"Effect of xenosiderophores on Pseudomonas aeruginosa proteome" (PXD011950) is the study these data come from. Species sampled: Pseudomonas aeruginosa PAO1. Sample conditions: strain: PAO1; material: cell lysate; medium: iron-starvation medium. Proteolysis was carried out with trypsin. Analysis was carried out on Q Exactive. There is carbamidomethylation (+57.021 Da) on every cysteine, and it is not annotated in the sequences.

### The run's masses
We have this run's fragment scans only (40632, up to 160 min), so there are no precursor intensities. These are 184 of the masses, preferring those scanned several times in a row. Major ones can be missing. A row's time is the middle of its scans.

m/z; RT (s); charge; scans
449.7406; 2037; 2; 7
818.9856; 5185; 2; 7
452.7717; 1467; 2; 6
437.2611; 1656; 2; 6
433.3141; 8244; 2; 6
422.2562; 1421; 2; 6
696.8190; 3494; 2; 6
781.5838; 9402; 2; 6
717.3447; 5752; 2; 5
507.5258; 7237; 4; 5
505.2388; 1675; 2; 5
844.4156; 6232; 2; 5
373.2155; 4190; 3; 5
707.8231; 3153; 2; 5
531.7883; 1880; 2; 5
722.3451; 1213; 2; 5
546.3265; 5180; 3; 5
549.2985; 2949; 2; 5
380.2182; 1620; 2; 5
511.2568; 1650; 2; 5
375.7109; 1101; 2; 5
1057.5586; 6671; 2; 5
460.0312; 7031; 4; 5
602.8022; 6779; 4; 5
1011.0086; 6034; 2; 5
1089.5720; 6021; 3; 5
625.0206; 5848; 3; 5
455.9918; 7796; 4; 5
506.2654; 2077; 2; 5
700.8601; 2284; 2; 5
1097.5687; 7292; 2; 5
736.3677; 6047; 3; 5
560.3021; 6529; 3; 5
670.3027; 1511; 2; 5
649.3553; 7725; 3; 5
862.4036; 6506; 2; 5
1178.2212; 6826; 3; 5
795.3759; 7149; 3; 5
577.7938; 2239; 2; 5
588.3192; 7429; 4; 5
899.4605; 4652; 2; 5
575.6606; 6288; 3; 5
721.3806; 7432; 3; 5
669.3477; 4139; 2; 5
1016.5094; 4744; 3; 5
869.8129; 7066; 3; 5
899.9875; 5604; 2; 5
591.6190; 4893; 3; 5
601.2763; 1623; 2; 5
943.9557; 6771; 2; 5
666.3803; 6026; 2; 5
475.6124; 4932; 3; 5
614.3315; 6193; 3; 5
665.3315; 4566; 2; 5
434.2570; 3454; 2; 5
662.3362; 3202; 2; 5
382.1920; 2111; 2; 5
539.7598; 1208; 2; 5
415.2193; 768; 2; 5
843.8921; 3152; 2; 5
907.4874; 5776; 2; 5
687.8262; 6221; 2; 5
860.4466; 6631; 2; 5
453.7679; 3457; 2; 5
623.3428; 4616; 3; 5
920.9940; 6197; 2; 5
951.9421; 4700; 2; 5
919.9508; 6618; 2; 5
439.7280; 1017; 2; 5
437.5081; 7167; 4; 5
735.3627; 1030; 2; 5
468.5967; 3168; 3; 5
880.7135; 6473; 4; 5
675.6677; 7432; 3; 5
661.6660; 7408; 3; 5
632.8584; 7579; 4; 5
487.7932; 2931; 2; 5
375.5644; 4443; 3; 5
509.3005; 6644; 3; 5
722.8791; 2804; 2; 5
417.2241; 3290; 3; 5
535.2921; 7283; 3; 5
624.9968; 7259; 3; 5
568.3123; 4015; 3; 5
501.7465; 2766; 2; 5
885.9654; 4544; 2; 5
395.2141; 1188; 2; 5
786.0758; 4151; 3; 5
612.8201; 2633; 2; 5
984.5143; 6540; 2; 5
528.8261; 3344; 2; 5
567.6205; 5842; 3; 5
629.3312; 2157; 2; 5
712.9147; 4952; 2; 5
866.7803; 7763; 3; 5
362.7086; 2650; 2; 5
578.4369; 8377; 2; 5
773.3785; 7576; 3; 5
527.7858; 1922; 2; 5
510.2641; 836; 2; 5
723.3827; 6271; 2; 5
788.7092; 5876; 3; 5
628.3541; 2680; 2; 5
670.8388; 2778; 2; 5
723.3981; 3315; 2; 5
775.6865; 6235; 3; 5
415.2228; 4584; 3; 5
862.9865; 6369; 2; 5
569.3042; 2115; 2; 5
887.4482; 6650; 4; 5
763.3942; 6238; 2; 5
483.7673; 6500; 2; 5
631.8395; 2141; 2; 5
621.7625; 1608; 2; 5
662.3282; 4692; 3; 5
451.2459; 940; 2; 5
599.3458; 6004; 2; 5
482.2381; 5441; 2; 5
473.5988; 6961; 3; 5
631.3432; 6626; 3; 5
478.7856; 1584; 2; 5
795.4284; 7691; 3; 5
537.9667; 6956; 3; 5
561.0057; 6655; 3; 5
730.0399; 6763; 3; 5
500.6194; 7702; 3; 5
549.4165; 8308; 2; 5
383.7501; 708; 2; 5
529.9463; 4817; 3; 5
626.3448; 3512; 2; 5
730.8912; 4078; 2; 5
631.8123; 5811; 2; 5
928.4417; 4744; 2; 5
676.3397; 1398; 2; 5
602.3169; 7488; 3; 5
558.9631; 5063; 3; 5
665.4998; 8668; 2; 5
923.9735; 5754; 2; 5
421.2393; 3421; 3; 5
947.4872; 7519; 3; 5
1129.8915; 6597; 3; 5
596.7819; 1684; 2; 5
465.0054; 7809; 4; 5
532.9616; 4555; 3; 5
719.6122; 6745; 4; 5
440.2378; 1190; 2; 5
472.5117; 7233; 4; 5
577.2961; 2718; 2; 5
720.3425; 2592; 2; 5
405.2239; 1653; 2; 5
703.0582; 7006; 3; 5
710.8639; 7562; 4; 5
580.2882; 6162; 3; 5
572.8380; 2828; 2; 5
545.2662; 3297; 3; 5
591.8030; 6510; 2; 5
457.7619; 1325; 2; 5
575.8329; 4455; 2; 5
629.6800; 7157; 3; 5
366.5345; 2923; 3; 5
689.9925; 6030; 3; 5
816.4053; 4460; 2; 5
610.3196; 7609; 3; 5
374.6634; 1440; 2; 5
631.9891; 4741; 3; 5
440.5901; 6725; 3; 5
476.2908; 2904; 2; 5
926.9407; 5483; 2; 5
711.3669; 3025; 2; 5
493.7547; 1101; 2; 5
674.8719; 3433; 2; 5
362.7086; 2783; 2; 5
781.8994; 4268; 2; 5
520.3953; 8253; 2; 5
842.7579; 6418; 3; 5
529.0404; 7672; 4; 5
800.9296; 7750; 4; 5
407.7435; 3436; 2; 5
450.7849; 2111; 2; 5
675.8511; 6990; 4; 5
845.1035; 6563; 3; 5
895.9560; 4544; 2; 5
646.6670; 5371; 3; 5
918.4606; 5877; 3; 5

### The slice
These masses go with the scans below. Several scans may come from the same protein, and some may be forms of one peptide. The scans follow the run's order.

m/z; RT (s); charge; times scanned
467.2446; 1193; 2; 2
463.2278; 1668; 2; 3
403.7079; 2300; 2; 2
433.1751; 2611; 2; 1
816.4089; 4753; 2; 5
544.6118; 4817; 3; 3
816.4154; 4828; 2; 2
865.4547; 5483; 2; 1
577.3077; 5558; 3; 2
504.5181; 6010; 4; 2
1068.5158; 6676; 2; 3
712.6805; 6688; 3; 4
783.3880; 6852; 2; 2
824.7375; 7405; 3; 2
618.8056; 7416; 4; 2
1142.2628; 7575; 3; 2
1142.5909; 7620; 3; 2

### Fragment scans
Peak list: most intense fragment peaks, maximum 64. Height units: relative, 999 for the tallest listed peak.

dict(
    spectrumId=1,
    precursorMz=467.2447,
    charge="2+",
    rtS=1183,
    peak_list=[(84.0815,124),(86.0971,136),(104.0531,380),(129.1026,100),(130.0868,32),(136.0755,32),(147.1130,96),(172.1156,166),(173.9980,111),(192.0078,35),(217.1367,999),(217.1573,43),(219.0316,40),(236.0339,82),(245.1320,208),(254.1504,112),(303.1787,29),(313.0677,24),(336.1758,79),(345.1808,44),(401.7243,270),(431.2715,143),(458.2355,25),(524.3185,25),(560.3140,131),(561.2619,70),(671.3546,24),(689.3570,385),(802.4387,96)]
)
Annotation:
217.1367 a2
689.3570 y5
104.0531 immonium M
401.7243 y6(2+)
245.1320 b2
431.2715 y3
86.0971 immonium L/I
560.3140 y4
84.0815 immonium K-NH3
129.1026 y1-H2O
147.1130 y1
802.4387 y6
336.1758 y5-H2O(2+)
345.1808 y5(2+)
130.0868 y1-NH3
458.2355 precursor-H2O(2+)
Matches:
1. MLEEQRK	high

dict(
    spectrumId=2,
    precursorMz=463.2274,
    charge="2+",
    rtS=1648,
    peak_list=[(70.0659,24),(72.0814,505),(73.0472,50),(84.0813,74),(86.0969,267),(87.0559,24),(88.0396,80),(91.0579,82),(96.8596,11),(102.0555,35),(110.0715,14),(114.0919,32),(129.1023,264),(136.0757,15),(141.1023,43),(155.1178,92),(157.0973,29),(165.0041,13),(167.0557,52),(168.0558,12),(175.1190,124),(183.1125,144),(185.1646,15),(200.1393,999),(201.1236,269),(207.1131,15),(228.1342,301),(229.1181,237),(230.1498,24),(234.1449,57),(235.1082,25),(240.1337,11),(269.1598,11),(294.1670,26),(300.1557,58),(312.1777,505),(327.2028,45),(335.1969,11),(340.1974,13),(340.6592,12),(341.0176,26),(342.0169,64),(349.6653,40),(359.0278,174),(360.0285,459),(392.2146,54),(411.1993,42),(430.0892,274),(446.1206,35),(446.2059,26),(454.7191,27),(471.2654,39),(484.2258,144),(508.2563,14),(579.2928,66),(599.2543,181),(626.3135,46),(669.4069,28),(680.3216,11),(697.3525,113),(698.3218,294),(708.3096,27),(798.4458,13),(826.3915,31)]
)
Annotation:
200.1393 a2
72.0814 immonium V
312.1777 y2
228.1342 b2
698.3218 y6
86.0969 immonium L/I
599.2543 y5
484.2258 y4
175.1190 y1
88.0396 immonium D
327.2028 b3
349.6653 y6(2+)
454.7191 precursor-NH3(2+)
294.1670 y2-H2O
87.0559 a1
110.0715 immonium H
340.6592 y6-H2O(2+)
Matches:
1. NIVDGDHR	high
Likely also present: VEAYAGTKS, charge 2, m/z 463.24; its peaks: b2 229.1181, y2 234.1449, b3 300.1557, y4 392.2146, y6 626.3135, y7 697.3525, y8 826.3915

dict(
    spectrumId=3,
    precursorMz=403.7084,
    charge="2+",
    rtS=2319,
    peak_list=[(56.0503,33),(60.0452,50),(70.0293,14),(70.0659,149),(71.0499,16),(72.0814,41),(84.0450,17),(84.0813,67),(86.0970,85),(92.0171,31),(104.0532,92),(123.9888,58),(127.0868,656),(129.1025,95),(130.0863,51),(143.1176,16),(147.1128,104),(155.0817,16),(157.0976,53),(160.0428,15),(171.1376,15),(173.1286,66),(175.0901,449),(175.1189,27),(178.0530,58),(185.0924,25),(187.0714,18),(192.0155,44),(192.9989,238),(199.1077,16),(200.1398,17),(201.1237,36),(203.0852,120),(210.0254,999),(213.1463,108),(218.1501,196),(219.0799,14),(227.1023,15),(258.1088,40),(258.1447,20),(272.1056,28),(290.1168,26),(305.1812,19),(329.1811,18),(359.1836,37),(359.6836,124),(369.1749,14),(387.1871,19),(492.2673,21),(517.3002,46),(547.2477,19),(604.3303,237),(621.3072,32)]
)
Annotation:
175.0901 a2
604.3303 y6
218.1501 y2
203.0852 b2
147.1128 y1
129.1025 y1-H2O
104.0532 immonium M
86.0970 immonium L/I
84.0813 immonium K-NH3
130.0863 y1-NH3
60.0452 immonium S
517.3002 y5
258.1088 internal GEA
359.1836 y7-H2O(2+)
201.1237 y2-NH3
272.1056 b3-H2O
290.1168 b3
258.1447 internal SIG
387.1871 y4-NH3
329.1811 y3-H2O
84.0450 immonium E-H2O
200.1398 y2-H2O
Matches:
1. AMSIGEAK	high

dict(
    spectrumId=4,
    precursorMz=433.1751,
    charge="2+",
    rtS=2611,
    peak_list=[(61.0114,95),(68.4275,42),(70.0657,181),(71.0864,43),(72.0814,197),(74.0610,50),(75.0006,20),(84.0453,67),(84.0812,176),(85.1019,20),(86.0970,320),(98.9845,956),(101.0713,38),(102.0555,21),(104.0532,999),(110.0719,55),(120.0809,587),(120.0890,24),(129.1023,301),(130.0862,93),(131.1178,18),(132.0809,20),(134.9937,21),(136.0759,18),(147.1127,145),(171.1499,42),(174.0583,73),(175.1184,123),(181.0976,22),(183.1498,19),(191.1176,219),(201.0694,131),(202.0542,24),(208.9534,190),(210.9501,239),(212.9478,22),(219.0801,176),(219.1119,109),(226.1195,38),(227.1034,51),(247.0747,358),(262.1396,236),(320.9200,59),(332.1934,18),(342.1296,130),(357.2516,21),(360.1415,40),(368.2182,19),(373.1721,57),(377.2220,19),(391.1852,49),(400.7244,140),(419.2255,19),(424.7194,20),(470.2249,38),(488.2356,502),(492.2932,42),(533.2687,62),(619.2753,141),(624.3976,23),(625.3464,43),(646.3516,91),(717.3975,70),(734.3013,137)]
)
Annotation:
104.0532 immonium M
488.2356 y4
247.0747 b2
129.1023 y1-H2O
262.1396 y2
70.0657 immonium P
84.0812 immonium K-NH3
219.0801 a2
147.1127 y1
619.2753 y5
734.3013 y6
342.1296 internal PED
130.0862 y1-NH3
84.0453 immonium E-H2O
373.1721 y3-H2O
391.1852 y3
470.2249 y4-H2O
102.0555 immonium E
Matches:
1. MDMPEDK	high

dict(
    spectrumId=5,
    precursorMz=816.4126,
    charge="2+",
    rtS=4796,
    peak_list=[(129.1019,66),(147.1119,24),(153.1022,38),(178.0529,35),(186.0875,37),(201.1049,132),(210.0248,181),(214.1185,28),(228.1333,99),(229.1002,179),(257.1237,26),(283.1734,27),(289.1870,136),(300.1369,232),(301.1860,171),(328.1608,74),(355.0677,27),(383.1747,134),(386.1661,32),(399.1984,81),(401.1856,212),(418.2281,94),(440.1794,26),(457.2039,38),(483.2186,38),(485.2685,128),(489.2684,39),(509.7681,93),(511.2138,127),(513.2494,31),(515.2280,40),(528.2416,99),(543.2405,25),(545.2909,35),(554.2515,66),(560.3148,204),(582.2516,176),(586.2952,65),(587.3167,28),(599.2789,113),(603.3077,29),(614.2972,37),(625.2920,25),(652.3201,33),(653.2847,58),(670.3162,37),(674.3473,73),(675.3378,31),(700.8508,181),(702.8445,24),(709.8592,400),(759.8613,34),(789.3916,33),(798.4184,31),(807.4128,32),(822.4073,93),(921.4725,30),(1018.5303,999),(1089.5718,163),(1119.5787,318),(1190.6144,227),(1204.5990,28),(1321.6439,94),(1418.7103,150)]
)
Annotation:
1018.5303 y9
709.8592 y13(2+)
1119.5787 y10
300.1369 internal PMA
1190.6144 y11
401.1856 internal PMAT
560.3148 y5
700.8508 y13-H2O(2+)
229.1002 internal PM
1418.7103 y13
201.1049 internal PM-CO
1321.6439 y12
822.4073 y7
509.7681 y9(2+)
614.2972 b7
652.3201 y12-H2O(2+)
807.4128 precursor-H2O(2+)
675.3378 y6
513.2494 b6
921.4725 y8
214.1185 b3
Matches:
1. GGVPMATPVFDGAKER	high
Likely also present: INAEDPKTFMPSPGK, charge 2, m/z 816.41; its peaks: y1 147.1119, b2 228.1333, y3 301.1860, y5 485.2685, b5 543.2405, y10 1089.5718, y11 1204.5990

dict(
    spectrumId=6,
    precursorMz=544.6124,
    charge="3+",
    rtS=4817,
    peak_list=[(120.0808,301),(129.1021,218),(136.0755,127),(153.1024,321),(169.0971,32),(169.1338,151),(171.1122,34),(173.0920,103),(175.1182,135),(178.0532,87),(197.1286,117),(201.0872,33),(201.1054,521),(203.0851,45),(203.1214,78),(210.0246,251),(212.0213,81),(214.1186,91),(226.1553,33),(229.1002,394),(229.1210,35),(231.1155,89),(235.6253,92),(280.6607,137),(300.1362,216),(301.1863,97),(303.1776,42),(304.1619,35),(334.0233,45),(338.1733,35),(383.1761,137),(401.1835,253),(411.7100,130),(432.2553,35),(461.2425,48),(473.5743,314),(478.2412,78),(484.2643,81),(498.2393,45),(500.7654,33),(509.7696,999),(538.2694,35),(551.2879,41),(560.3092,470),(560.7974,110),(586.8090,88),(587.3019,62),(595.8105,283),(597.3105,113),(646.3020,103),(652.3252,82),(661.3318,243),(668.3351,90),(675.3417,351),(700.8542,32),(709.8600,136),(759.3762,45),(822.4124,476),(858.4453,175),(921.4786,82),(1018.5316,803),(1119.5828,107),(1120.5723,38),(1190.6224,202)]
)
The same neutral mass as scan 5, at another charge and at about the same time. Shared peaks include scan 5's y6, y7, y8, y9, y9(2+), y10, y11 and y13(2+).
Annotation:
509.7696 y9(2+)
1018.5316 y9
201.1054 internal PM-CO
822.4124 y7
560.3092 y5
229.1002 internal PM
675.3417 y6
473.5743 y13(3+)
120.0808 immonium F
595.8105 y11(2+)
401.1835 internal PMAT
661.3318 y12(2+)
300.1362 internal PMA
1190.6224 y11
169.1338 internal VP-CO
280.6607 y5(2+)
709.8600 y13(2+)
175.1182 y1
411.7100 y7(2+)
197.1286 internal VP
597.3105 internal PMATPV
1119.5828 y10
173.0920 internal AT
214.1186 b3
586.8090 y11-H2O(2+)
921.4786 y8
652.3252 y12-H2O(2+)
587.3019 y11-NH3(2+)
461.2425 y8(2+)
203.0851 internal MA
498.2393 internal PMATP
551.2879 y10-H2O(2+)
432.2553 y3
304.1619 y2
338.1733 y6(2+)
500.7654 y9-H2O(2+)
700.8542 y13-H2O(2+)
Matches:
1. GGVPMATPVFDGAKER	high

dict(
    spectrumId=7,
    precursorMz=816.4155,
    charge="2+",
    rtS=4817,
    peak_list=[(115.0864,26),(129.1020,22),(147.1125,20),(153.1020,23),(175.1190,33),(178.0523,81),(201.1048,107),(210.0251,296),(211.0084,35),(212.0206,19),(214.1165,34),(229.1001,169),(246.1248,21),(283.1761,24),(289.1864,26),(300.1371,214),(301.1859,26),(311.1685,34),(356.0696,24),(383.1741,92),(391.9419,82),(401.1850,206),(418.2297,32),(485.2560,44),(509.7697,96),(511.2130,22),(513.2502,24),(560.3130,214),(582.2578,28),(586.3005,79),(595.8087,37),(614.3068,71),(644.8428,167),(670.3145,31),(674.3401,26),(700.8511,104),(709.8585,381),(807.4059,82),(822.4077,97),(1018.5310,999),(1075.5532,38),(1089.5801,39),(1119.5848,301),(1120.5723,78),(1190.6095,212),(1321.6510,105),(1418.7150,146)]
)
The same neutral mass as scan 6, at another charge and at about the same time. Shared peaks include scan 6's y5, y7, y9, y9(2+), y10, y11, y11(2+) and y13(2+).
Annotation:
1018.5310 y9
709.8585 y13(2+)
1119.5848 y10
300.1371 internal PMA
560.3130 y5
1190.6095 y11
401.1850 internal PMAT
229.1001 internal PM
1418.7150 y13
201.1048 internal PM-CO
1321.6510 y12
700.8511 y13-H2O(2+)
822.4077 y7
509.7697 y9(2+)
807.4059 precursor-H2O(2+)
586.3005 a7
614.3068 b7
485.2560 a6
595.8087 y11(2+)
311.1685 b4
214.1165 b3
175.1190 y1
283.1761 a4
513.2502 b6
Matches:
1. GGVPMATPVFDGAKER	high

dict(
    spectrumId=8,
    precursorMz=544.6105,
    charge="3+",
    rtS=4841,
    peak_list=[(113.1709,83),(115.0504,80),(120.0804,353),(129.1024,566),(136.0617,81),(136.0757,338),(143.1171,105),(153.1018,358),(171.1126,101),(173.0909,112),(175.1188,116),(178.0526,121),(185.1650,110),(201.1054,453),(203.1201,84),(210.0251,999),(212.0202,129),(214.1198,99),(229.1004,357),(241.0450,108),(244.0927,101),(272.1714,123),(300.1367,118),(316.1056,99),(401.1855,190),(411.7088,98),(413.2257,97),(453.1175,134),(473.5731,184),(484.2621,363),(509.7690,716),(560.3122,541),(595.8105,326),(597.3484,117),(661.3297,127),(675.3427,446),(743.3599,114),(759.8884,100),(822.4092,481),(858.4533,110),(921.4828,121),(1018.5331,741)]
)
The same neutral mass as scan 5, in a different charge state. Recurring here: scan 5's b3, y5, y6, y7, y8, y9 and y9(2+).
Annotation:
1018.5331 y9
509.7690 y9(2+)
560.3122 y5
822.4092 y7
201.1054 internal PM-CO
675.3427 y6
229.1004 internal PM
120.0804 immonium F
595.8105 y11(2+)
401.1855 internal PMAT
473.5731 y13(3+)
661.3297 y12(2+)
921.4828 y8
300.1367 internal PMA
175.1188 y1
173.0909 internal AT
244.0927 internal DGA
214.1198 b3
411.7088 y7(2+)
115.0504 b2
Matches:
1. GGVPMATPVFDGAKER	high

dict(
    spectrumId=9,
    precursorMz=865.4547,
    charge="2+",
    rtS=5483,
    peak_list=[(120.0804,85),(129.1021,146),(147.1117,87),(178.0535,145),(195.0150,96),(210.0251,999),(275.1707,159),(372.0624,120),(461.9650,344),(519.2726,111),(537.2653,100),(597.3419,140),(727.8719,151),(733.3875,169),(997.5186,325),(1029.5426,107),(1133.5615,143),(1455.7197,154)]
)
Annotation:
997.5186 b10
733.3875 y7
275.1707 y3
1455.7197 b14
129.1021 y1-H2O
1133.5615 y11
597.3419 b6
537.2653 y5
147.1117 y1
120.0804 immonium F
Matches:
1. NLRGGVPMATPVFDGAK	fairly high

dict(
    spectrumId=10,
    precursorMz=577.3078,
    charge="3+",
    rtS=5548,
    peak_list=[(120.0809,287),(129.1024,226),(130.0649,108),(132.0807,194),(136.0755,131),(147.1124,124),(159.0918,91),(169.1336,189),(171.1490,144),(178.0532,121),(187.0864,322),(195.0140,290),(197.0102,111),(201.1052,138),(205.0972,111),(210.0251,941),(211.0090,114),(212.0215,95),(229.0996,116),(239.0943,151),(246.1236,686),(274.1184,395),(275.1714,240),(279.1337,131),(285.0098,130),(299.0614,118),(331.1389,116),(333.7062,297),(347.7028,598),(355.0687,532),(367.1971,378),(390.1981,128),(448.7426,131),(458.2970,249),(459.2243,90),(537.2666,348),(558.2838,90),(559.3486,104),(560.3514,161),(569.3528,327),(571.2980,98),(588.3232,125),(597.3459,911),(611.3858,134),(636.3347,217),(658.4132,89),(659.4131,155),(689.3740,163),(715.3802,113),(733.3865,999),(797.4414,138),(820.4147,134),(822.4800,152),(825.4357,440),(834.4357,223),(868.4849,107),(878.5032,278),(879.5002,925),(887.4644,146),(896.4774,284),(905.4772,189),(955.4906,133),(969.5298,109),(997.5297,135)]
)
Same neutral mass as scan 9, in a different charge state. Shared peaks include that scan's b6, b10, y1, y3, y5 and y7.
Annotation:
733.3865 y7
597.3459 b6
347.7028 b7(2+)
825.4357 b8
367.1971 y7(2+)
537.2666 y5
569.3528 a6
187.0864 y4-NH3(2+)
120.0809 immonium F
896.4774 b9
275.1714 y3
129.1024 y1-H2O
834.4357 y8
636.3347 y6
905.4772 y9
887.4644 y9-H2O
797.4414 a8
201.1052 internal PM-CO
997.5297 b10
448.7426 b9(2+)
390.1981 y4
588.3232 b12-H2O(2+)
147.1124 y1
229.0996 internal PM
715.3802 y7-H2O
969.5298 a10
868.4849 a9
571.2980 precursor-H2O(3+)
459.2243 internal PVFD
558.2838 y11-H2O(2+)
Matches:
1. NLRGGVPMATPVFDGAK	high

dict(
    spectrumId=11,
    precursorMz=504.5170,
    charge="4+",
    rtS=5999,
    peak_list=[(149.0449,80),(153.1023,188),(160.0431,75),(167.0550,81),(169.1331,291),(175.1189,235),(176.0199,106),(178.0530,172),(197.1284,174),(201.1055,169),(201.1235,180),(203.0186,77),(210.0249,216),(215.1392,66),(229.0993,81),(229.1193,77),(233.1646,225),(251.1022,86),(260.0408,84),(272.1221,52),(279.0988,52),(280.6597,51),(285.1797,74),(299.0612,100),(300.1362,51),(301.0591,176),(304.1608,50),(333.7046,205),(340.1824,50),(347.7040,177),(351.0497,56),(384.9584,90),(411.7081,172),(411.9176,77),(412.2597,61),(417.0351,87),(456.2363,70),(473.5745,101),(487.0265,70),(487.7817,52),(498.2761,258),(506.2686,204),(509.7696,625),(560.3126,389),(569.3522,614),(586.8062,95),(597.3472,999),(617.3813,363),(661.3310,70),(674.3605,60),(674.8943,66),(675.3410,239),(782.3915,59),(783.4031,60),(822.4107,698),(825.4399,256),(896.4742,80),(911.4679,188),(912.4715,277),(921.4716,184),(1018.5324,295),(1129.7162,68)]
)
Compared with scan 10, this peptide measures about 285.14 Da heavier. Recurring here: that scan's b6, b7(2+), b8 and b9. Moved by the same mass: scan 10's y3 to 560.3126 (y5 here), y4 to 675.3410 (y6 here), y5 to 822.4107 (y7 here), y6 to 921.4716 (y8 here), y7 to 1018.5324 (y9 here).
Annotation:
597.3472 b6
822.4107 y7
509.7696 y9(2+)
569.3522 a6
560.3126 y5
1018.5324 y9
169.1331 internal VP-CO
498.2761 b5
825.4399 b8
675.3410 y6
175.1189 y1
921.4716 y8
347.7040 b7(2+)
197.1284 internal VP
411.7081 y7(2+)
201.1055 internal PM-CO
473.5745 y13(3+)
586.8062 y11-H2O(2+)
229.0993 internal PM
896.4742 b9
661.3310 y12(2+)
783.4031 b16-H2O(2+)
300.1362 internal PMA
280.6597 y5(2+)
340.1824 y9(3+)
304.1608 y2
Matches:
1. NLRGGVPMATPVFDGAKER	high

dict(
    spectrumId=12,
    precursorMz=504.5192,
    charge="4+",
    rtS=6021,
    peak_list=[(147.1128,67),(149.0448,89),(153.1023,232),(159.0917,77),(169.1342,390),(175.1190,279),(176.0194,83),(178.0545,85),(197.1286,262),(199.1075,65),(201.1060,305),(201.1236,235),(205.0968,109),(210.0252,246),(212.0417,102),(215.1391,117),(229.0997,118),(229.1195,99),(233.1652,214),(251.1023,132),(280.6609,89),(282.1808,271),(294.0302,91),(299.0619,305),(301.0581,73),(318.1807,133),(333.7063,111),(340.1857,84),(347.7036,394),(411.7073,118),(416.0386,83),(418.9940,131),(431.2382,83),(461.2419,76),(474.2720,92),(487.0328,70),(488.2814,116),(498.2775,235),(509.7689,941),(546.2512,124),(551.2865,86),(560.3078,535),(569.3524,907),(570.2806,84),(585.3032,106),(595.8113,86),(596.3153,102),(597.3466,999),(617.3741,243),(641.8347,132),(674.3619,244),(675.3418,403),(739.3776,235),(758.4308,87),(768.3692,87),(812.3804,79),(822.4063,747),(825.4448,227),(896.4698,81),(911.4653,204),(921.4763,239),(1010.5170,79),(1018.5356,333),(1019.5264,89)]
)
Same precursor as scan 11 and at about the same time. Shared peaks include that scan's y5(2+), y6, y7, y7(2+), y8, y9, y9(2+) and y9(3+).
Annotation:
597.3466 b6
509.7689 y9(2+)
569.3524 a6
822.4063 y7
560.3078 y5
675.3418 y6
347.7036 b7(2+)
169.1342 internal VP-CO
1018.5356 y9
201.1060 internal PM-CO
175.1190 y1
197.1286 internal VP
921.4763 y8
498.2775 b5
825.4448 b8
229.0997 internal PM
411.7073 y7(2+)
596.3153 y11(2+) isotope
280.6609 y5(2+)
551.2865 y10-H2O(2+)
595.8113 y11(2+)
340.1857 y9(3+)
896.4698 b9
461.2419 y8(2+)
199.1075 internal TP
Matches:
1. NLRGGVPMATPVFDGAKER	high

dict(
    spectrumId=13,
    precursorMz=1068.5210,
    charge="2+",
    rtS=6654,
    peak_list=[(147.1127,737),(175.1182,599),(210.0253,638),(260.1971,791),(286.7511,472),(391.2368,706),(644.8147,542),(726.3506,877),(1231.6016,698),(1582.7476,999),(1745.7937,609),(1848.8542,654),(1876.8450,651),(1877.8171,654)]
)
Annotation:
1582.7476 b14
726.3506 b13(2+)
260.1971 y2
147.1127 y1
391.2368 y3
1231.6016 b11
1876.8450 b16
1745.7937 b15
644.8147 b12(2+)
Matches:
1. TGNQFERPTTVGYMYMLK	fairly high

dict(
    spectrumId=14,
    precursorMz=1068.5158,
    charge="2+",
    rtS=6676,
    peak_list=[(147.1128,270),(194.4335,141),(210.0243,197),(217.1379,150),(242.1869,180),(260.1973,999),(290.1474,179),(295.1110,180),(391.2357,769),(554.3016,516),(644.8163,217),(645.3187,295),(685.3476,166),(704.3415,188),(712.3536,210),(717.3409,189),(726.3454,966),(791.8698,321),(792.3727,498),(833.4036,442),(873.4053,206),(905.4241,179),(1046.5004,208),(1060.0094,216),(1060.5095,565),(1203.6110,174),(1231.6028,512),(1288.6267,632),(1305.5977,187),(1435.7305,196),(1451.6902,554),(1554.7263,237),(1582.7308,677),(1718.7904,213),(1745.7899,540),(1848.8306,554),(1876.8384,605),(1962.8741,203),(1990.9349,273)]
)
Same precursor as scan 13 and at about the same time. The peaks in common include scan 13's b12(2+), b13(2+), b14, b15, b16, y1, y2 and y3.
Annotation:
260.1973 y2
726.3454 b13(2+)
391.2357 y3
1582.7308 b14
1288.6267 b12
1876.8384 b16
1451.6902 b13
1848.8306 a16
1745.7899 b15
554.3016 y4
1231.6028 b11
792.3727 b14(2+) isotope
791.8698 b14(2+)
645.3187 b12(2+) isotope
147.1128 y1
1554.7263 a14
644.8163 b12(2+)
1060.0094 precursor-NH3(2+)
873.4053 b15(2+)
717.3409 b13-H2O(2+)
242.1869 y2-H2O
295.1110 internal YM
905.4241 y7
1203.6110 a11
685.3476 y5
Matches:
1. TGNQFERPTTVGYMYMLK	fairly high

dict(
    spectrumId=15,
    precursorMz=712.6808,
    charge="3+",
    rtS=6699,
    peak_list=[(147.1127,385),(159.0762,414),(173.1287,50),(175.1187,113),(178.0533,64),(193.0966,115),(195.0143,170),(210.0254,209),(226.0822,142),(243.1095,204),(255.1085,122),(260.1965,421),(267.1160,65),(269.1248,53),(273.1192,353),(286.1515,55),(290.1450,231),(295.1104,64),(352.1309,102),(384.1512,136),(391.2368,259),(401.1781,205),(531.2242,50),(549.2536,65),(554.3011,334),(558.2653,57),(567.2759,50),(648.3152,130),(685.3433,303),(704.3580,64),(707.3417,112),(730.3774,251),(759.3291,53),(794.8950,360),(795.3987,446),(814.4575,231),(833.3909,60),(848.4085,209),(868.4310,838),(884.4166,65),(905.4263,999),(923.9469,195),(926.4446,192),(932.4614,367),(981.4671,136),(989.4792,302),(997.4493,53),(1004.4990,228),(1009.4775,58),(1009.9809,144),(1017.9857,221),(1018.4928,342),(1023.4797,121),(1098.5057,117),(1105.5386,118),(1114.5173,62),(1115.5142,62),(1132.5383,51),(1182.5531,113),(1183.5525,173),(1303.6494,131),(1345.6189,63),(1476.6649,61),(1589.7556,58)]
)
Same neutral mass as scan 14, at another charge and at about the same time. Shared peaks include that scan's y1, y2, y3, y4, y5 and y7.
Annotation:
905.4263 y7
868.4310 y14(2+)
795.3987 y13(2+) isotope
260.1965 y2
159.0762 b2
147.1127 y1
932.4614 y15(2+)
794.8950 y13(2+)
273.1192 b3
1018.4928 y17(2+) isotope
554.3011 y4
685.3433 y5
989.4792 y16(2+)
391.2368 y3
730.3774 y12(2+)
1004.4990 y8
1017.9857 y17(2+)
848.4085 y6
401.1781 b4
243.1095 internal NQ
923.9469 y15-NH3(2+)
384.1512 b4-NH3
1303.6494 y11
255.1085 b3-H2O
1105.5386 y9
352.1309 internal GYM
267.1160 internal YM-CO
295.1104 internal YM
1115.5142 b10-NH3
1114.5173 b10-H2O
833.3909 b7
1009.4775 y17-NH3(2+)
558.2653 b10-NH3(2+)
286.1515 internal ER
1132.5383 b10
531.2242 b5-NH3
Matches:
1. TGNQFERPTTVGYMYMLK	high

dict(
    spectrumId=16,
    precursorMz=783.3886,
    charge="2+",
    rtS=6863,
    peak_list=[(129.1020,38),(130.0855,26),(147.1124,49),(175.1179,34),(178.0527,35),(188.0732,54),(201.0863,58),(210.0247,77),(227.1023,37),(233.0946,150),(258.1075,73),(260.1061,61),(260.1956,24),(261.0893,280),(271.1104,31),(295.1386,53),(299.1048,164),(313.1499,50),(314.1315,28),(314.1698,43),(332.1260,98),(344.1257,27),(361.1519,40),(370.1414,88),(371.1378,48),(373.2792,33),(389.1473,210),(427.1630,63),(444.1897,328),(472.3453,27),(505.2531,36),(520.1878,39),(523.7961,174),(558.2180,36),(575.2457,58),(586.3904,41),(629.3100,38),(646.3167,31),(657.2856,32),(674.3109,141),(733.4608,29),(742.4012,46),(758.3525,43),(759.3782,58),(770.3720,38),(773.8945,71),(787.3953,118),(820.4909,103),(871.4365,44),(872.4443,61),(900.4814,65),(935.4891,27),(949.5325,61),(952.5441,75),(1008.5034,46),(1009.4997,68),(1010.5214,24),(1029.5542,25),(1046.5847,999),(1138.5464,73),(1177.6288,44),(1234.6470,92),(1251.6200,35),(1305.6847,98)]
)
Annotation:
1046.5847 y9
261.0893 b2
389.1473 b4
523.7961 y9(2+)
233.0946 a2
674.3109 internal PESFNV
820.4909 y7
332.1260 b3
1305.6847 y12
1234.6470 y11
258.1075 internal EAG
260.1061 internal AGM
949.5325 y8
575.2457 internal PESFN
147.1124 y1
371.1378 b4-H2O
1177.6288 y10
586.3904 y5
361.1519 a4
520.1878 b5
129.1020 y1-H2O
227.1023 internal PE
373.2792 y3
733.4608 y6
314.1315 internal PES
472.3453 y4
130.0855 y1-NH3
1029.5542 y9-NH3
260.1956 y2
Matches:
1. MEAGMPESFNVLIK	high
Likely also present: EALLEHLEGGPGWR, charge 2, m/z 782.40; its peaks: y1 175.1179, b2 201.0863, b3 314.1698, y6 629.3100, y7 758.3525, y8 871.4365, y9 1008.5034

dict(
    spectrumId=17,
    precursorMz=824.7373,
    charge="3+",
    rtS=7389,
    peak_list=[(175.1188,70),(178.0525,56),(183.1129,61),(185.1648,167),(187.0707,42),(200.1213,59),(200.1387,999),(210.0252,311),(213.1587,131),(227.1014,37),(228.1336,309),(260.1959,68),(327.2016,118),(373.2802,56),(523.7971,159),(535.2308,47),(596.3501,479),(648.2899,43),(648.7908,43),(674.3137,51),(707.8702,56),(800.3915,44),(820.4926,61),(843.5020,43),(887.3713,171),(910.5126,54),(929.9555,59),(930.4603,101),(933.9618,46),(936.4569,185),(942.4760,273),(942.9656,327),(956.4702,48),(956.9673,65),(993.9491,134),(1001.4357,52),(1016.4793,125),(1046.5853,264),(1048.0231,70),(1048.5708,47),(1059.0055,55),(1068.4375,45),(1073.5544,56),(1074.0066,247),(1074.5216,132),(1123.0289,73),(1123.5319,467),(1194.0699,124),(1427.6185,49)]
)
Compared with scan 16, this peptide measures about 906.43 Da heavier. The peaks in common include scan 16's y2, y3, y7, y9 and y9(2+).
Annotation:
200.1387 a2
228.1336 b2
1046.5853 y9
523.7971 y9(2+)
327.2016 b3
930.4603 y16(2+) isotope
1123.0289 y20(2+)
260.1959 y2
820.4926 y7
929.9555 y16(2+)
373.2802 y3
674.3137 internal PESFNV
648.7908 b12(2+) isotope
648.2899 b12(2+)
Matches:
1. NIVDGDHRMEAGMPESFNVLIK	fairly high

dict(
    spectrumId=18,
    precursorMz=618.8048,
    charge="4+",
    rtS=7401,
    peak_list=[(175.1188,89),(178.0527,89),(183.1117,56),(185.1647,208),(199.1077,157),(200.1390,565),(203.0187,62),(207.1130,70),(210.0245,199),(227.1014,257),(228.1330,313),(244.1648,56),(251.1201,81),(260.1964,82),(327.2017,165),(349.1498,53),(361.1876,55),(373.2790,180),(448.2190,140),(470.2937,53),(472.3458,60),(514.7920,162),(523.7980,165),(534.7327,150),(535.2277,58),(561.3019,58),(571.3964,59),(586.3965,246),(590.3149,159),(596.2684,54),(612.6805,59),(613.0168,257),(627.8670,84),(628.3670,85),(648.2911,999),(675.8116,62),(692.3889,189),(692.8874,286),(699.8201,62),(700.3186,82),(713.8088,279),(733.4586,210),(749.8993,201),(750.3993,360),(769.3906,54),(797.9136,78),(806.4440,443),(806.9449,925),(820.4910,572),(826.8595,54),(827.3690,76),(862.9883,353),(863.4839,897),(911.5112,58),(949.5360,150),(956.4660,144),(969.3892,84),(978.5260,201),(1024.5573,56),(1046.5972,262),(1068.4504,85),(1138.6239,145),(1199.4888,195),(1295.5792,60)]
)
The same neutral mass as scan 17, in a different charge state and at about the same time. Shared peaks include that scan's b2, b3, b12(2+), y2, y3, y7, y9 and y9(2+).
Annotation:
648.2911 b12(2+)
820.4910 y7
200.1390 a2
228.1330 b2
713.8088 b13(2+)
1046.5972 y9
586.3965 y5
733.4586 y6
373.2790 y3
523.7980 y9(2+)
327.2017 b3
514.7920 y9-H2O(2+)
949.5360 y8
448.2190 internal SFNV
260.1964 y2
472.3458 y4
1295.5792 b12
361.1876 internal FNV
826.8595 b15(2+)
596.2684 b6-H2O
349.1498 internal SFN
Matches:
1. NIVDGDHRMEAGMPESFNVLIK	high

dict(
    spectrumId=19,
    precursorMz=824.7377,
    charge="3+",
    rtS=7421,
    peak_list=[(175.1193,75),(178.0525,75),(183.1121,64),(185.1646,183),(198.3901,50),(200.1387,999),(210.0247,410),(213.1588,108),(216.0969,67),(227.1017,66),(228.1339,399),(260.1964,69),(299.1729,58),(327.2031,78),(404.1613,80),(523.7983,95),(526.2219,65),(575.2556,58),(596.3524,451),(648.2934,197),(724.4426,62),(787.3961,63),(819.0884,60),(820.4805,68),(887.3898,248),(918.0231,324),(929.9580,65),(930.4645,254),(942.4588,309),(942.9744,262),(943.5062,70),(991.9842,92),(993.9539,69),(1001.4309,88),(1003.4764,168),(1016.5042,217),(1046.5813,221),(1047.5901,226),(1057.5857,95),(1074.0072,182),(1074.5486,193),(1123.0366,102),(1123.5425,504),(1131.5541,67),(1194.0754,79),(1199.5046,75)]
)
The same neutral mass as scan 18, in a different charge state and at about the same time. The peaks in common include that scan's b2, b3, b12(2+), y2, y7, y9 and y9(2+).
Annotation:
200.1387 a2
228.1339 b2
1047.5901 y9 isotope
1046.5813 y9
648.2934 b12(2+)
1123.0366 y20(2+)
523.7983 y9(2+)
327.2031 b3
260.1964 y2
820.4805 y7
929.9580 y16(2+)
575.2556 b10-H2O(2+)
Matches:
1. NIVDGDHRMEAGMPESFNVLIK	fairly high

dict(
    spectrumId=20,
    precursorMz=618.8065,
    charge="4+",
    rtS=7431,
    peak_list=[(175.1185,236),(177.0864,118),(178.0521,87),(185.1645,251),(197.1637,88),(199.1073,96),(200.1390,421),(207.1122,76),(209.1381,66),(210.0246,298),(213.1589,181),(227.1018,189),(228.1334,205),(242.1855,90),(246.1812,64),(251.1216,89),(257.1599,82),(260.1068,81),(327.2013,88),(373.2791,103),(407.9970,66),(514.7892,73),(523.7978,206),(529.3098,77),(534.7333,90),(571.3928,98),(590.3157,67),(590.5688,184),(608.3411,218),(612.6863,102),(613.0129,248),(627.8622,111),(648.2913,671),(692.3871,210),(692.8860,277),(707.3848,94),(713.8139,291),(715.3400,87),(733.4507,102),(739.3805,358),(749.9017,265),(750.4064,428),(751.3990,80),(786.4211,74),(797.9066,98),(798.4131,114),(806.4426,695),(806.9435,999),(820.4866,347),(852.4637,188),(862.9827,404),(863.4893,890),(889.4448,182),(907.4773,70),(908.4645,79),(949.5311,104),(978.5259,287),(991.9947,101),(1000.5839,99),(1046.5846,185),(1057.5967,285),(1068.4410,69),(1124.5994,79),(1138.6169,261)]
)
Same neutral mass as scan 19, at another charge and at about the same time. The peaks in common include scan 19's b2, b3, b12(2+), y7, y9 and y9(2+).
Annotation:
648.2913 b12(2+)
200.1390 a2
820.4866 y7
713.8139 b13(2+)
523.7978 y9(2+)
228.1334 b2
1046.5846 y9
949.5311 y8
373.2791 y3
733.4507 y6
242.1855 y2-H2O
327.2013 b3
260.1068 internal AGM
514.7892 y9-H2O(2+)
Matches:
1. NIVDGDHRMEAGMPESFNVLIK	fairly high

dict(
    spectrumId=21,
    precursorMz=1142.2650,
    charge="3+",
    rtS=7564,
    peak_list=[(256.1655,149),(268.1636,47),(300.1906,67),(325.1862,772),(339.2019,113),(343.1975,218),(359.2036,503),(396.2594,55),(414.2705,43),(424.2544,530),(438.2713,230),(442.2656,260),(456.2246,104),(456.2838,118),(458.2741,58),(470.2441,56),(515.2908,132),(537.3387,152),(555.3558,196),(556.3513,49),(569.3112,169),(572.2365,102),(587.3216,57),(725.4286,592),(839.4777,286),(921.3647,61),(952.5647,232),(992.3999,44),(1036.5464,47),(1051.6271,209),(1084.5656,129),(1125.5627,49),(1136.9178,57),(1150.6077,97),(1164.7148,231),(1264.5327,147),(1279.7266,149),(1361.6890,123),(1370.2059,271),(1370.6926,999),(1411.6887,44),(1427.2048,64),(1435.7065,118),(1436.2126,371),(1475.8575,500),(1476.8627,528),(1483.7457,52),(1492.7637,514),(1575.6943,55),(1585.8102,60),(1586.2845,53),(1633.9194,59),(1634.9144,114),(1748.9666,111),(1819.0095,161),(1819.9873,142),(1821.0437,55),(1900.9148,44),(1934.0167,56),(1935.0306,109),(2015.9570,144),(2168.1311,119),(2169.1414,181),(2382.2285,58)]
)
Annotation:
325.1862 b4-H2O
725.4286 y7
424.2544 b5-H2O
1476.8627 y14 isotope
359.2036 y3
1475.8575 y14
1436.2126 y27(2+) isotope
839.4777 y8
1370.2059 y26(2+)
442.2656 b5
952.5647 y9
1164.7148 y11
438.2713 internal LNPL
343.1975 b4
1051.6271 y10
555.3558 b6
2169.1414 y21 isotope
1819.0095 y18
537.3387 b6-H2O
256.1655 b3
1279.7266 y12
515.2908 y5
1084.5656 y21(2+)
1361.6890 y26-NH3(2+)
2168.1311 y21
1435.7065 y27(2+)
1634.9144 y16 isotope
1935.0306 y19 isotope
572.2365 internal PVEDM
300.1906 internal SVI
1427.2048 y27-NH3(2+)
1633.9194 y16
458.2741 y4
1934.0167 y19
1483.7457 y28-NH3(2+)
268.1636 internal PLG
414.2705 a5
Matches:
1. GVVSVIMPVEDMPHDANGTPVDIVLNPLGVPSR	fairly high

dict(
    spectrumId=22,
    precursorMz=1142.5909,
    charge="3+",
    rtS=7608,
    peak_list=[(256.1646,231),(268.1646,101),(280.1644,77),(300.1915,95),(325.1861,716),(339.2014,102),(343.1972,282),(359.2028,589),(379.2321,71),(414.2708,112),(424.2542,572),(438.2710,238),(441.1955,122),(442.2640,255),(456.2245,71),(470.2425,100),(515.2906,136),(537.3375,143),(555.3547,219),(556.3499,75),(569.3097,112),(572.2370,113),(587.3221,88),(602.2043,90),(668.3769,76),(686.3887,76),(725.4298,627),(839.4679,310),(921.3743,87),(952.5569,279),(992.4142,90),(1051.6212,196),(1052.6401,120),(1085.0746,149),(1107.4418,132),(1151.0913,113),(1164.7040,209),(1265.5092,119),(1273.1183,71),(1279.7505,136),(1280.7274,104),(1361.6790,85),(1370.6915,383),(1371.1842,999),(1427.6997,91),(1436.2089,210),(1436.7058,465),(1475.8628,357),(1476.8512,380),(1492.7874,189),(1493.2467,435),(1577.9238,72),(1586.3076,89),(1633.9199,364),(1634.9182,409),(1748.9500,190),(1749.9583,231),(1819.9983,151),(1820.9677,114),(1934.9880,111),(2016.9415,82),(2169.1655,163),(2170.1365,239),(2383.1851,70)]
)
Compared with scan 21, the neutral mass is about 0.98 Da heavier. Recurring here: that scan's y7, y8, y9, y10, y11, y12, y14 and y16. Shifted by that mass, divided by the ion's charge: that scan's y18 to 1819.9983, y19 to 1934.9880, y21(2+) to 1085.0746, y26(2+) to 1370.6915, y27(2+) to 1436.2089.
Annotation:
1371.1842 y26(2+) isotope
325.1861 b4-H2O
725.4298 y7
359.2028 y3
424.2542 b5-H2O
1436.7058 y27(2+) isotope
1634.9182 y16 isotope
1370.6915 y26(2+)
1633.9199 y16
1475.8628 y14
839.4679 y8
343.1972 b4
952.5569 y9
442.2640 b5
438.2710 internal LNPL
1749.9583 y17 isotope
256.1646 b3
555.3547 b6
1436.2089 y27(2+)
1164.7040 y11
1051.6212 y10
1748.9500 y17
2169.1655 y21
1819.9983 y18
1085.0746 y21(2+)
537.3375 b6-H2O
1279.7505 y12
515.2906 y5
441.1955 internal PVED
572.2370 internal PVEDM
414.2708 a5
1934.9880 y19
268.1646 internal PLG
300.1915 internal SVI
1427.6997 y27-NH3(2+)
1361.6790 y26-H2O(2+)
686.3887 b7
668.3769 b7-H2O
Matches:
1. GVVSVIMPVEDMPHDAN[+0.9840]GTPVDIVLNPLGVPSR	fairly high

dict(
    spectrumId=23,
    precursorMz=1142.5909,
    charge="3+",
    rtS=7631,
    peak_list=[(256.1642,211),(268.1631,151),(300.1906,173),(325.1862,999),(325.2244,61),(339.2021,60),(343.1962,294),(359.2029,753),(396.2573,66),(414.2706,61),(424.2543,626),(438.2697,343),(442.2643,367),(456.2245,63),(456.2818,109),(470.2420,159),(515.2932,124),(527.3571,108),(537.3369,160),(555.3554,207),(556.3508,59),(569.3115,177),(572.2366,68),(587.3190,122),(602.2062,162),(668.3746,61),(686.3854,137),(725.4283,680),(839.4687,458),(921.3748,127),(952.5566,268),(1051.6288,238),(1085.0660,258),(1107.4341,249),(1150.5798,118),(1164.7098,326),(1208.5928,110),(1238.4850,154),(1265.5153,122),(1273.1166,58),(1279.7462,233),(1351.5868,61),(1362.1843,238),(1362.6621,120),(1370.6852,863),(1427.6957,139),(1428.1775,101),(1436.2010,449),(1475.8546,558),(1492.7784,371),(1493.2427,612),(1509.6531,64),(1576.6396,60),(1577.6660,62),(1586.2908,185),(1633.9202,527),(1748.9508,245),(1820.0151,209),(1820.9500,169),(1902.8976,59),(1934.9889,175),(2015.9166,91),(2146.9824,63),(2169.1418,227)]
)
The same precursor as scan 22 and at about the same time. The peaks in common include that scan's y16, y17, y18, y19, y21, y21(2+), y26(2+) and y27(2+).
Annotation:
325.1862 b4-H2O
1370.6852 y26(2+)
359.2029 y3
725.4283 y7
424.2543 b5-H2O
1475.8546 y14
1633.9202 y16
839.4687 y8
1436.2010 y27(2+)
442.2643 b5
438.2697 internal LNPL
1164.7098 y11
343.1962 b4
952.5566 y9
1085.0660 y21(2+)
1748.9508 y17
1362.1843 y26-NH3(2+)
1051.6288 y10
1279.7462 y12
2169.1418 y21
256.1642 b3
1820.0151 y18
555.3554 b6
1934.9889 y19
300.1906 internal SVI
537.3369 b6-H2O
268.1631 internal PLG
1427.6957 y27-NH3(2+)
686.3854 b7
515.2932 y5
1150.5798 y22(2+)
527.3571 a6
572.2366 internal PVEDM
2146.9824 b21
668.3746 b7-H2O
414.2706 a5
Matches:
1. GVVSVIMPVEDMPHDAN[+0.9840]GTPVDIVLNPLGVPSR	high

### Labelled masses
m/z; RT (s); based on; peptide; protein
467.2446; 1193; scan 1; MLEEQRK; rpoB
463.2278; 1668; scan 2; NIVDGDHR; rpoB
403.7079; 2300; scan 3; AMSIGEAK; rpoD
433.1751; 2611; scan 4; MDMPEDK; rpoD
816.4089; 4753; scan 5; GGVPMATPVFDGAKER; rpoB
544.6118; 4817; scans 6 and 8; GGVPMATPVFDGAKER; rpoB
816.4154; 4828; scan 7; GGVPMATPVFDGAKER; rpoB
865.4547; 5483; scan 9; NLRGGVPMATPVFDGAK; rpoB
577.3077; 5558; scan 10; NLRGGVPMATPVFDGAK; rpoB
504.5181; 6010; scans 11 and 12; NLRGGVPMATPVFDGAKER; rpoB
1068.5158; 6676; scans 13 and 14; TGNQFERPTTVGYMYMLK; rpoB
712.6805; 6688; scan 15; TGNQFERPTTVGYMYMLK; rpoB
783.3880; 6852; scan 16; MEAGMPESFNVLIK; rpoB
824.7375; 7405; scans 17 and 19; NIVDGDHRMEAGMPESFNVLIK; rpoB
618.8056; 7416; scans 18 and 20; NIVDGDHRMEAGMPESFNVLIK; rpoB
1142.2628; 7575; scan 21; GVVSVIMPVEDMPHDANGTPVDIVLNPLGVPSR; rpoB
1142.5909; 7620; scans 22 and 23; GVVSVIMPVEDMPHDAN[+0.9840]GTPVDIVLNPLGVPSR; rpoB

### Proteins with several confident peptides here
- Scans 1, 2, 5, 6, 7, 8, 9, 10, 11, 12, 13, 14, 15, 16, 17, 18, 19, 20, 21, 22 and 23: 9 peptides of DNA-directed RNA polymerase subunit beta (rpoB, Q51561). These scans cover residues 1091-1123, 1148-1154, 1190-1208, 1232-1249 and 1322-1343 of its 1357 residues.
- Scans 3 and 4: 2 peptides of RNA polymerase sigma factor RpoD (rpoD, P26480). These scans cover residues 368-375 and 491-497 of its 617 residues.